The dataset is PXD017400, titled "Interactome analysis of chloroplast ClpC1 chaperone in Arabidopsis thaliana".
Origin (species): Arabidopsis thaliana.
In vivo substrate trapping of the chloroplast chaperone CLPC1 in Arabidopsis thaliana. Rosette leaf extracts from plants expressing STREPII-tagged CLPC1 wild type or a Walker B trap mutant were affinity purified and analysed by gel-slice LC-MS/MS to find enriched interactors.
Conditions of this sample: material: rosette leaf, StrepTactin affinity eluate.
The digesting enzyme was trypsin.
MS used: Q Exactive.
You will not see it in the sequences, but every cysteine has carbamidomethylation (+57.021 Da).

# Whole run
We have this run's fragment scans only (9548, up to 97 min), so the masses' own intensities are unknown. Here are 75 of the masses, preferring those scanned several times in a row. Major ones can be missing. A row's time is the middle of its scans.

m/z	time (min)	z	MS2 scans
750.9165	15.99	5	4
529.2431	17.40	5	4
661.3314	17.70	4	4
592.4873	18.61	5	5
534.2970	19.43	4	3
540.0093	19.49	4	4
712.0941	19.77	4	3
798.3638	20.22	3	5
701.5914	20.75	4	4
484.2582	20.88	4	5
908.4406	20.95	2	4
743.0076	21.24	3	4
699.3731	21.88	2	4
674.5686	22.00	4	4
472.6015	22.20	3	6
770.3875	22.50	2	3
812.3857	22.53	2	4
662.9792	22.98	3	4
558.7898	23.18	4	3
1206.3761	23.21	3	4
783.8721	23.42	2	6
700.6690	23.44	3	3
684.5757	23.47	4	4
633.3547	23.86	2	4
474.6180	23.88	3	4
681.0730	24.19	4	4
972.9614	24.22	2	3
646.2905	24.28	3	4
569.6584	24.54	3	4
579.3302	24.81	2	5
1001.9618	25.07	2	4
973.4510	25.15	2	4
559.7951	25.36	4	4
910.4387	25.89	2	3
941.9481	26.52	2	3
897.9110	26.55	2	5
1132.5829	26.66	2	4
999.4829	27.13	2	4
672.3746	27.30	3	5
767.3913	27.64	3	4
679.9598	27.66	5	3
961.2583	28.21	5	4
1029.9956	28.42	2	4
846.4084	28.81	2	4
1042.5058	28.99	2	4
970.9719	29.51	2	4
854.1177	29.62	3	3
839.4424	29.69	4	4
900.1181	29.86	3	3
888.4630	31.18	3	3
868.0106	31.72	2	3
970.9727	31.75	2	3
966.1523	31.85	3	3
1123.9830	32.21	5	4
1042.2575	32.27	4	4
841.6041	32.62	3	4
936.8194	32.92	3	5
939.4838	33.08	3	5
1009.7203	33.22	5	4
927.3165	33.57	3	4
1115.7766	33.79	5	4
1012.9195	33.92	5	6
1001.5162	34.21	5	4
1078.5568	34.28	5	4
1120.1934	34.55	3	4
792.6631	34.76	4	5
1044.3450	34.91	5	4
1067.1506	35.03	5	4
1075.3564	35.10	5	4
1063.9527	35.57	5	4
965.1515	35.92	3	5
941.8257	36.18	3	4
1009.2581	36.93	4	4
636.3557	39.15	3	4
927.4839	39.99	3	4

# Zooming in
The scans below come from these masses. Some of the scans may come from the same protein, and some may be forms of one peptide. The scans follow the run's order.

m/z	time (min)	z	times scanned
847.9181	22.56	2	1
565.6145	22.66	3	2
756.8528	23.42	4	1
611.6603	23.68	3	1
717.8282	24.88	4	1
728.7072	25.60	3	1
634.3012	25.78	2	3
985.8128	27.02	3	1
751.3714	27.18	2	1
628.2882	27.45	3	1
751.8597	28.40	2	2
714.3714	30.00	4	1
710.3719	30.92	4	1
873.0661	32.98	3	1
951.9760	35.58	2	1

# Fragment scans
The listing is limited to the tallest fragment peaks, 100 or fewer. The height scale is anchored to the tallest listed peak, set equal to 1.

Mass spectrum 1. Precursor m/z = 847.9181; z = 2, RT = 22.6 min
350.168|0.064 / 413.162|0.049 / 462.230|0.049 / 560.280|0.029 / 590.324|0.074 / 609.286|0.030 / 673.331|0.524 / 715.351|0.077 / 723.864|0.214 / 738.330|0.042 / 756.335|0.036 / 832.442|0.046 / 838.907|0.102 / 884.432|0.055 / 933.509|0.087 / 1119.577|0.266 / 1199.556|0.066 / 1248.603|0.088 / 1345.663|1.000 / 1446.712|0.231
Fragment assignments: 1345.663: y11; 673.331: y11^2; 1119.577: y9; 1446.712: y12; 723.864: y12^2; 838.907: p-H2O^2; 1248.603: y10; 933.509: y7; 715.351: y12-NH3^2; 590.324: y4; 350.168: b3; 413.162: int(PEGE); 462.230: y3; 832.442: y6; 560.280: y9^2
Candidates, best first:
- TFTPEGETLEKWEK - very strong
From: Beta-amylase 3, chloroplastic (BAM3, O23553)

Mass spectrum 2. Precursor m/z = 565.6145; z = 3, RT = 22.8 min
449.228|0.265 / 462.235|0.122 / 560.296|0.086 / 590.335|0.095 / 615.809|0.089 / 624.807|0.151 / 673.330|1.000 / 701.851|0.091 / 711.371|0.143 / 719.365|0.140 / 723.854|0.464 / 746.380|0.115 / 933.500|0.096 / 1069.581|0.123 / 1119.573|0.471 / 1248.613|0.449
Same neutral mass as scan 1, at another charge and at about the same time. Recurring here: scan 1's y3, y4, y7, y9, y10, y11^2 and y12^2.
Fragment assignments: 673.330: y11^2; 1119.573: y9; 723.854: y12^2; 1248.613: y10; 449.228: y11^3; 624.807: y10^2; 719.365: y5; 462.235: y3; 933.500: y7; 590.335: y4; 615.809: y10-H2O^2; 560.296: y9^2
Candidates, best first:
- TFTPEGETLEKWEK - very strong
From: Beta-amylase 3, chloroplastic (BAM3, O23553)

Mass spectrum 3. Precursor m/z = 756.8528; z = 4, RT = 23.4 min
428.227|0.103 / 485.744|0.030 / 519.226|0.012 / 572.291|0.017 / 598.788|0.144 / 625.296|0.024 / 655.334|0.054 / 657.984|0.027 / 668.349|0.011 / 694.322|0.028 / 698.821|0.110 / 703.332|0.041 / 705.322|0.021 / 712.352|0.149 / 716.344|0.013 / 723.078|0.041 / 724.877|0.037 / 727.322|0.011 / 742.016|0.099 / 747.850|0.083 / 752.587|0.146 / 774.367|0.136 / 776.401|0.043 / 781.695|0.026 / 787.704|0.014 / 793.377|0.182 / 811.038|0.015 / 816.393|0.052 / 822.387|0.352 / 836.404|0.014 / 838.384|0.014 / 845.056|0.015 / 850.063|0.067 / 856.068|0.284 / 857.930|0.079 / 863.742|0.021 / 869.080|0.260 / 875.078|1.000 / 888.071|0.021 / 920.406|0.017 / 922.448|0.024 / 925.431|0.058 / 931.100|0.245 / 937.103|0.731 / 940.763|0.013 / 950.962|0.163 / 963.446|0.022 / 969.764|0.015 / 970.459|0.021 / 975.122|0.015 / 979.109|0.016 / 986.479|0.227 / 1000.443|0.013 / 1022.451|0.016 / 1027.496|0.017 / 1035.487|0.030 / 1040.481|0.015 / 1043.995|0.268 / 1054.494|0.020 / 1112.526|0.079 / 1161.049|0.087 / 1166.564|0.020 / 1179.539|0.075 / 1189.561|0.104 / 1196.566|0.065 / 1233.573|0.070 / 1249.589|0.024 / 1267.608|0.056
Fragment assignments: 875.078: y23^3; 937.103: y24^3; 822.387: y21^3; 856.068: y22^3; 1043.995: y17^2; 986.479: y16^2; 793.377: y20^3; 950.962: y15^2; 712.352: y11^2; 752.587: p-NH3^4; 598.788: y9^2; 774.367: y19^3; 1189.561: y20^2; 428.227: y6^2; 742.016: y18^3; 1161.049: y19^2; 1112.526: y18^2; 857.930: y13^2; 1179.539: y9-NH3; 1196.566: y9; 655.334: y10^2; 776.401: y12^2; 485.744: y7^2; 1035.487: y17-NH3^2; 657.984: y16^3; 922.448: y14^2; 963.446: b18^2; 572.291: y13^3; 920.406: b9-H2O; 975.122: y25^3
Candidates, best first:
- TNWGTSGPHDAGEYKNLPEDTEFFRR - very strong
From: Beta-amylase 3, chloroplastic (BAM3, O23553)

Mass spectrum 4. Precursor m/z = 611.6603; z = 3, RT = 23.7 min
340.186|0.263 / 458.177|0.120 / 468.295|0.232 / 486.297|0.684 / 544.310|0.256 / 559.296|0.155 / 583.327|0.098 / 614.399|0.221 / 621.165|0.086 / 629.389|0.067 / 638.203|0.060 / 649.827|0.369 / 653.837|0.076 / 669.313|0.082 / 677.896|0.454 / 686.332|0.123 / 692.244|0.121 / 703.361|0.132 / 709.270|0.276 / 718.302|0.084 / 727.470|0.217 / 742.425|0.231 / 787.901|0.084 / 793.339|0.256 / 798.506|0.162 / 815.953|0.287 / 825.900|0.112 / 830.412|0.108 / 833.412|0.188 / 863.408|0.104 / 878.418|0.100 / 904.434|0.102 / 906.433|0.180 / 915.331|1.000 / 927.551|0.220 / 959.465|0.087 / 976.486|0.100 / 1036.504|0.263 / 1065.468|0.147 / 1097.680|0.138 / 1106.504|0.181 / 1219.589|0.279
Fragment assignments: 486.297: y4; 677.896: y12^2; 815.953: y14^2; 1219.589: b11; 340.186: int(PEL); 793.339: b7; 544.310: y14^3; 742.425: y13^2; 614.399: y5; 927.551: y8; 727.470: y6; 1106.504: b10; 906.433: b8; 798.506: y7; 718.302: b6-H2O
Candidates, best first:
- SDFEKEGLEALKPELK - very strong
From: Malate dehydrogenase 1, mitochondrial (At1g53240, Q9ZP06)

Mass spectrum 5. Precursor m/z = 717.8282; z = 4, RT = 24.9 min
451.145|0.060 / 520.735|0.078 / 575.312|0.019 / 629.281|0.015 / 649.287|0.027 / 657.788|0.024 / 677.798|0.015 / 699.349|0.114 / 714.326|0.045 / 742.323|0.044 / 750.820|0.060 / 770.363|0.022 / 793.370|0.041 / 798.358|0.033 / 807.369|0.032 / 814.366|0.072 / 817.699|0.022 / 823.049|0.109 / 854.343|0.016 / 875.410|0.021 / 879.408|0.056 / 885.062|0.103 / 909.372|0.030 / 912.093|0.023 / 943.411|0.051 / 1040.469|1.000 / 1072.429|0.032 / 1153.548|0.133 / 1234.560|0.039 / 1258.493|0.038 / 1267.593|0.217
Compared with scan 3, this peptide measures about 156.10 Da lighter. Moved by the same mass, divided by the ion's charge: scan 3's y9 to 1040.469 (y8 here), y9^2 to 520.735 (y8^2 here), y21^3 to 770.363 (y20^3 here), y23^3 to 823.049 (y22^3 here), y24^3 to 885.062 (y23^3 here).
Fragment assignments: 1040.469: y8; 1267.593: y10; 1153.548: y9; 699.349: y5; 823.049: y22^3; 885.062: y23^3; 520.735: y8^2; 814.366: y6; 943.411: y7; 770.363: y20^3
Candidates, best first:
- TNWGTSGPHDAGEYKNLPEDTEFFR - strong
From: Beta-amylase 3, chloroplastic (BAM3, O23553)

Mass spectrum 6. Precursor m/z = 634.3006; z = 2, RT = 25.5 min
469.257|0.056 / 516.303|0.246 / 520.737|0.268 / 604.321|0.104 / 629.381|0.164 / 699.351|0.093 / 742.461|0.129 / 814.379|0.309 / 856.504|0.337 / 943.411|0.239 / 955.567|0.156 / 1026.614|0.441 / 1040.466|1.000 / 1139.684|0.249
Compared with scan 5, this peptide measures about 1600.70 Da lighter. The peaks in common include that scan's y5, y6, y7, y8 and y8^2.
Fragment assignments: 1040.466: y8; 814.379: y6; 520.737: y8^2; 943.411: y7; 699.351: y5; 469.257: y3
Candidates, best first:
- NLPEDTEFFR - very strong
From: Beta-amylase 3, chloroplastic (BAM3, O23553)
Another precursor seems to contribute: KLAVNLIPFPR, 2+, precursor 634.40. Ions: 629.381: y5; 742.461: y6; 856.504: y7; 955.567: y8; 1026.614: y9

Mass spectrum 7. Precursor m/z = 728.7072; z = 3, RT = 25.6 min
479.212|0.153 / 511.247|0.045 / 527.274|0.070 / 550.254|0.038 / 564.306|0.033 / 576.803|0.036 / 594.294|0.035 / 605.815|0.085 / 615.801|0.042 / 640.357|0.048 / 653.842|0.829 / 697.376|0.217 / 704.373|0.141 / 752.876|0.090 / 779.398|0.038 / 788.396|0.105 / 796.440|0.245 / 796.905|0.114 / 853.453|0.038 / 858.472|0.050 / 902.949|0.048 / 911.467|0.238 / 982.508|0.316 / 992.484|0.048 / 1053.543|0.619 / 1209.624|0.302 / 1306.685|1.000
Fragment assignments: 1306.685: y13; 653.842: y13^2; 1053.543: y10; 982.508: y9; 1209.624: y12; 796.440: y7; 911.467: y8; 697.376: y6; 479.212: b4; 704.373: y14^2; 796.905: y16^2; 788.396: y16-NH3^2; 752.876: y15-NH3^2; 527.274: y10^2; 640.357: y5; 992.484: y19^2; 511.247: int(PGVAAD); 853.453: y17^2; 576.803: y11^2
Candidates, best first:
- SLYDIANTPGVAADVGHINTR - very strong
From: Malate dehydrogenase 1, mitochondrial (At1g53240, Q9ZP06) (or a close relative)

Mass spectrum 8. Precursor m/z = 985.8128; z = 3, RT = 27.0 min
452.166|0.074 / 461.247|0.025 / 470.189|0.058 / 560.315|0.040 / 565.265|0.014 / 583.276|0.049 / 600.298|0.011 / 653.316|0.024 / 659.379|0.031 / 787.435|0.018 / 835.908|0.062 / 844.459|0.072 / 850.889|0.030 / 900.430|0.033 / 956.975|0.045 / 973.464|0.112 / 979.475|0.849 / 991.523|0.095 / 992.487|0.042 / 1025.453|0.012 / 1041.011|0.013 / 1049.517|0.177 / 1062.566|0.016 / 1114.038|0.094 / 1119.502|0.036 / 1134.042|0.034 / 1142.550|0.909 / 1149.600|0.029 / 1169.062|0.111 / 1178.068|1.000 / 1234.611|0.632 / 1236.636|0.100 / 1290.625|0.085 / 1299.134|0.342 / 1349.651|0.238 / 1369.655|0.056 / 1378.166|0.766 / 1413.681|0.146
Fragment assignments: 1178.068: y22^2; 1142.550: y21^2; 979.475: p-H2O^3; 1378.166: y26^2; 1234.611: y23^2; 1299.134: y24^2; 1349.651: y25^2; 1049.517: y19^2; 1413.681: y27^2; 1169.062: y22-H2O^2; 1236.636: y12; 991.523: y9; 1114.038: y20^2; 1290.625: y24-NH3^2; 844.459: y8; 835.908: y15^2; 470.189: b5-NH3; 1369.655: y26-NH3^2; 583.276: b6-NH3; 956.975: y17^2; 992.487: y18^2; 560.315: y5; 1134.042: y21-NH3^2; 900.430: y16^2; 659.379: y6; 850.889: b16-H2O^2; 1149.600: y11; 461.247: y4; 653.316: b7-H2O; 787.435: y7; 1062.566: y10; 1041.011: y19-NH3^2; 1025.453: b11-NH3; 600.298: b6
Candidates, best first:
- QAGTELAGENALERYDSSAFGQVVATNR at M+1 - very strong
From: Beta-amylase 3, chloroplastic (BAM3, O23553)

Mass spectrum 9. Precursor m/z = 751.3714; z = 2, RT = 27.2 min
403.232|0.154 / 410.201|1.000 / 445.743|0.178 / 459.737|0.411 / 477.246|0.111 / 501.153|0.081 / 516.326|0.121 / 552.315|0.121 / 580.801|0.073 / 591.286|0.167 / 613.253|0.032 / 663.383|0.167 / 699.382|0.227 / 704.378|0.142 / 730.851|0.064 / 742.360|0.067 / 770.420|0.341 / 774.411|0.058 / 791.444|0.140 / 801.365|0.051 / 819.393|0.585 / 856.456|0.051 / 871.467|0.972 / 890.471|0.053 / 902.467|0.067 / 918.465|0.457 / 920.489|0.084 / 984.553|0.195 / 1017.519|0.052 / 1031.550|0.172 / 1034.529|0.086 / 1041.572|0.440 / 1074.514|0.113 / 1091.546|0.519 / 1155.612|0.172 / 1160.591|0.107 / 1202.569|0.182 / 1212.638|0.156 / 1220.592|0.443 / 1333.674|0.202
Fragment assignments: 871.467: y7; 1041.572: y9; 770.420: y6; 699.382: y5; 984.553: y8; 1155.612: y10; 1212.638: y11; 552.315: y4; 501.153: b6-NH3; 742.360: p-H2O^2; 613.253: b7-H2O
Candidates, best first:
- SDSGNGLTAFTYLR - very strong
From: Beta-amylase 3, chloroplastic (BAM3, O23553)

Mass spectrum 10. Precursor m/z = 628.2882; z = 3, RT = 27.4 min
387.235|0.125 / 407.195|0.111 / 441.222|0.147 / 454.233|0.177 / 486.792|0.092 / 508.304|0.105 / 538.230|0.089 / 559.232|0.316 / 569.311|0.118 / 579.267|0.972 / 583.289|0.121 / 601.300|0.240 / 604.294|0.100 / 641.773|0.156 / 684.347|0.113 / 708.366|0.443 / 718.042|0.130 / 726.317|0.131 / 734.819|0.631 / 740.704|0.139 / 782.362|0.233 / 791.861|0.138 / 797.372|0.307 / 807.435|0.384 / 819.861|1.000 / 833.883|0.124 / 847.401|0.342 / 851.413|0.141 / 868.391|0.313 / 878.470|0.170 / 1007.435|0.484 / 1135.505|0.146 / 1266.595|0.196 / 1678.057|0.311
Fragment assignments: 819.861: y13^2; 579.267: y14^3; 734.819: y11^2; 1007.435: y7; 847.401: y6; 868.391: y14^2; 601.300: b6; 782.362: y12-H2O^2; 454.233: int(PGIGE); 641.773: y9^2; 441.222: y3; 1135.505: y8; 583.289: b6-H2O; 569.311: y4; 684.347: y5; 407.195: int(YDK)
Candidates, best first:
- FPGIGEFQCYDKYMK - very strong
From: Beta-amylase 3, chloroplastic (BAM3, O23553)

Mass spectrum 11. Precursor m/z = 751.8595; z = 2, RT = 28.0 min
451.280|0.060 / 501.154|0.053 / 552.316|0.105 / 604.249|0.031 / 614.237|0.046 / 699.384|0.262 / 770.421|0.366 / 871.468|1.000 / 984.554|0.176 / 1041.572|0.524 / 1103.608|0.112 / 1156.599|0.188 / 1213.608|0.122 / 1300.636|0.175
Compared with scan 9, the neutral mass is about 0.98 Da heavier. The peaks in common include scan 9's y4, y5, y6, y7, y8 and y9. Shifted by that mass: that scan's y10 to 1156.599.
Fragment assignments: 871.468: y7; 1041.572: y9; 770.421: y6; 699.384: y5; 1156.599: y10; 984.554: y8; 552.316: y4; 501.154: b6-H2O; 614.237: b7-H2O
Candidates, best first:
- SDSGN(deam)GLTAFTYLR - very strong
From: Beta-amylase 3, chloroplastic (BAM3, O23553)

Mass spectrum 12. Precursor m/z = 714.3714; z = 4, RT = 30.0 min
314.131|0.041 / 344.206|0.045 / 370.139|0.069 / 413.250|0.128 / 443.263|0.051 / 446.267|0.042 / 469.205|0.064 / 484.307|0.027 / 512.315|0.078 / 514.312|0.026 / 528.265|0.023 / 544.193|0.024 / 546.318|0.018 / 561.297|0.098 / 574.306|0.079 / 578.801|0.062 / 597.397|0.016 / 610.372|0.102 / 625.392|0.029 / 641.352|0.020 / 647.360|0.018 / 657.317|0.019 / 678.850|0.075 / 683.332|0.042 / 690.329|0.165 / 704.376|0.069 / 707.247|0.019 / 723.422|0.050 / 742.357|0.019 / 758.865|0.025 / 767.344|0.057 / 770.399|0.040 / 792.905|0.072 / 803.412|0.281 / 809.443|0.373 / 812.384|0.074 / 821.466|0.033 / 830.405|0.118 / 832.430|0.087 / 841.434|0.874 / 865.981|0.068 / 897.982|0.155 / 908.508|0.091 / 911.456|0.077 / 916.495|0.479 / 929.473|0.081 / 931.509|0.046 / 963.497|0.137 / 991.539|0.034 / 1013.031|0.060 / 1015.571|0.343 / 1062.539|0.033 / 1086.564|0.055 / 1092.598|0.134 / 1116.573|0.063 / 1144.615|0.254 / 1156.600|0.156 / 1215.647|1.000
Fragment assignments: 841.434: y15^2; 1156.600: y10; 897.982: y16^2; 963.497: y17^2; 830.405: b8; 610.372: y5-NH3; 561.297: y15^3; 908.508: y8; 832.430: y15-H2O^2; 929.473: b9; 574.306: int(PVFVM); 911.456: b9-H2O; 678.850: y12^2; 812.384: b8-H2O; 792.905: y14^2; 370.139: b4-H2O; 865.981: y16-CH4SO^2; 469.205: b5-H2O; 578.801: y10^2; 1013.031: y18^2; 1086.564: y19^2; 443.263: int(VPVF); 683.332: b7; 991.539: y9-CH4SO; 821.466: y7; 514.312: y4; 528.265: y9^2
Candidates, best first:
- NDASVPVFVMLPLDTVTM(ox)SGHLNKPR - strong
From: Beta-amylase 3, chloroplastic (BAM3, O23553)

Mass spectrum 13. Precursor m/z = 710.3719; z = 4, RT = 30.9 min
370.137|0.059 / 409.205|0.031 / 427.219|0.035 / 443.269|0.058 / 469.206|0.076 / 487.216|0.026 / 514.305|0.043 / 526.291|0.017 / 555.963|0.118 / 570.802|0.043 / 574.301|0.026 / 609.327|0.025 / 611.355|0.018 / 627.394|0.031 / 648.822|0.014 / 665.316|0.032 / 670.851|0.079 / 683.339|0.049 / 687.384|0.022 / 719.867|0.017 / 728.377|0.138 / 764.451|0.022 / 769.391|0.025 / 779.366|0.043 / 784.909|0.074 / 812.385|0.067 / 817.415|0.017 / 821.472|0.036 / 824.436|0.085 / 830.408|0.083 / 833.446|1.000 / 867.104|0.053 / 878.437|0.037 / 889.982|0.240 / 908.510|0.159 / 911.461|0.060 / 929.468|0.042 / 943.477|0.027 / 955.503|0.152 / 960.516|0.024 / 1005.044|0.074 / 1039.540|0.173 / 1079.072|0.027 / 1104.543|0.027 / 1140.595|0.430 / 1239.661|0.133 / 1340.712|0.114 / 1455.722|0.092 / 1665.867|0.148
Against scan 12, this peptide measures about 16.00 Da lighter. Recurring here: that scan's b7, b8, b9, y4, y7 and y8. Moved by the same mass, divided by the ion's charge: that scan's y10 to 1140.595, y10^2 to 570.802, y12^2 to 670.851, y14^2 to 784.909, y15^2 to 833.446.
Fragment assignments: 833.446: y15^2; 1140.595: y10; 889.982: y16^2; 1039.540: y9; 908.510: y8; 955.503: y17^2; 1665.867: y15; 728.377: y13^2; 1239.661: y11; 555.963: y15^3; 1340.712: y12; 1455.722: y13; 824.436: y15-H2O^2; 830.408: b8; 670.851: y12^2; 469.206: b5-H2O; 784.909: y14^2; 1005.044: y18^2; 812.385: b8-H2O; 911.461: b9-H2O; 370.137: b4-H2O; 443.269: int(VPVF); 683.339: b7; 514.305: y4; 570.802: y10^2; 929.468: b9; 821.472: y7; 427.219: int(PLDT); 665.316: b7-H2O; 627.394: y5; 487.216: b5; 764.451: y6; 526.291: int(PLDTV); 719.867: y13-NH3^2
Candidates, best first:
- NDASVPVFVMLPLDTVTMSGHLNKPR - very strong
From: Beta-amylase 3, chloroplastic (BAM3, O23553)

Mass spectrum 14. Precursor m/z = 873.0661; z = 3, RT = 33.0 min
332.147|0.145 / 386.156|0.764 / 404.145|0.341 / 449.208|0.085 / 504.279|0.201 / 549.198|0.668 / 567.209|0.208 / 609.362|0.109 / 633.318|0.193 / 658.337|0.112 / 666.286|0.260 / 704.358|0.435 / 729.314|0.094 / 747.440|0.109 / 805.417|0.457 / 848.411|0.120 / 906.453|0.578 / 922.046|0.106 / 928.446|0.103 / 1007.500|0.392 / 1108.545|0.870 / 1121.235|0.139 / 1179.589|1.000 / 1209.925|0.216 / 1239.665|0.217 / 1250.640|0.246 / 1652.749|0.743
Fragment assignments: 1179.589: y12; 1108.545: y11; 1652.749: y17; 549.198: b4-H2O; 906.453: y9; 805.417: y8; 704.358: y7; 1007.500: y10; 404.145: b3; 666.286: b5; 1250.640: y13; 567.209: b4; 504.279: y5; 633.318: y6
Candidates, best first:
- (ac)-METYVDAIGEDTAATTTTAETAANK - very strong
From: hypothetical protein (At3g58450, A0A384KMS3)

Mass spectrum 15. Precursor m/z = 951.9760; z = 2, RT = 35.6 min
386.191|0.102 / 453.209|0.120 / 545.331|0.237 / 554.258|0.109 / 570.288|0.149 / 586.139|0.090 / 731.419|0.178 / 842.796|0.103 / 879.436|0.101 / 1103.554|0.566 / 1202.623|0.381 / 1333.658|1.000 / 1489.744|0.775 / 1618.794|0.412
Fragment assignments: 1333.658: y11; 1489.744: y13; 1103.554: y9; 1618.794: y14; 1202.623: y10; 545.331: y5; 570.288: b7; 453.209: b6-H2O; 879.436: y16-NH3^2
Candidates, best first:
- GAGVEGVMVDAWWGLVEK - strong
From: Beta-amylase 3, chloroplastic (BAM3, O23553)

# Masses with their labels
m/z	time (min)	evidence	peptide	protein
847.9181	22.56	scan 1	TFTPEGETLEKWEK	BAM3
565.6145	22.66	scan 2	TFTPEGETLEKWEK	BAM3
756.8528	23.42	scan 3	TNWGTSGPHDAGEYKNLPEDTEFFRR	BAM3
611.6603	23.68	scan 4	SDFEKEGLEALKPELK	At1g53240
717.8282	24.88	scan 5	TNWGTSGPHDAGEYKNLPEDTEFFR	BAM3
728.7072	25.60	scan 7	SLYDIANTPGVAADVGHINTR	At1g53240 (or a close relative)
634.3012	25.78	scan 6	NLPEDTEFFR	BAM3
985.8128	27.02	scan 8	QAGTELAGENALERYDSSAFGQVVATNR at M+1	BAM3
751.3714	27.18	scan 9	SDSGNGLTAFTYLR	BAM3
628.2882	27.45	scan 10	FPGIGEFQCYDKYMK	BAM3
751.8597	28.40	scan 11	SDSGN(deam)GLTAFTYLR	BAM3
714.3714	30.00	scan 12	NDASVPVFVMLPLDTVTM(ox)SGHLNKPR	BAM3
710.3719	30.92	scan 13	NDASVPVFVMLPLDTVTMSGHLNKPR	BAM3
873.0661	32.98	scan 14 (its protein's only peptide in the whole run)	(ac)-METYVDAIGEDTAATTTTAETAANK	hypothetical protein (A0A384KMS3) (rests on one peptide)
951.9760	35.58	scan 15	GAGVEGVMVDAWWGLVEK	BAM3

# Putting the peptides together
- Scans 1, 2, 3, 5, 6, 8, 9, 10, 11, 12, 13 and 15: 9 peptides of Beta-amylase 3, chloroplastic (BAM3, O23553). These scans cover residues 58-71, 82-107, 118-135, 274-288, 301-326 and 448-489 of its 548 residues.
- Scans 4 and 7: 2 peptides of Malate dehydrogenase 1, mitochondrial (At1g53240, Q9ZP06). These scans cover residues 59-79 and 314-329 of its 341 residues. 1 of the peptides could also come from a close relative.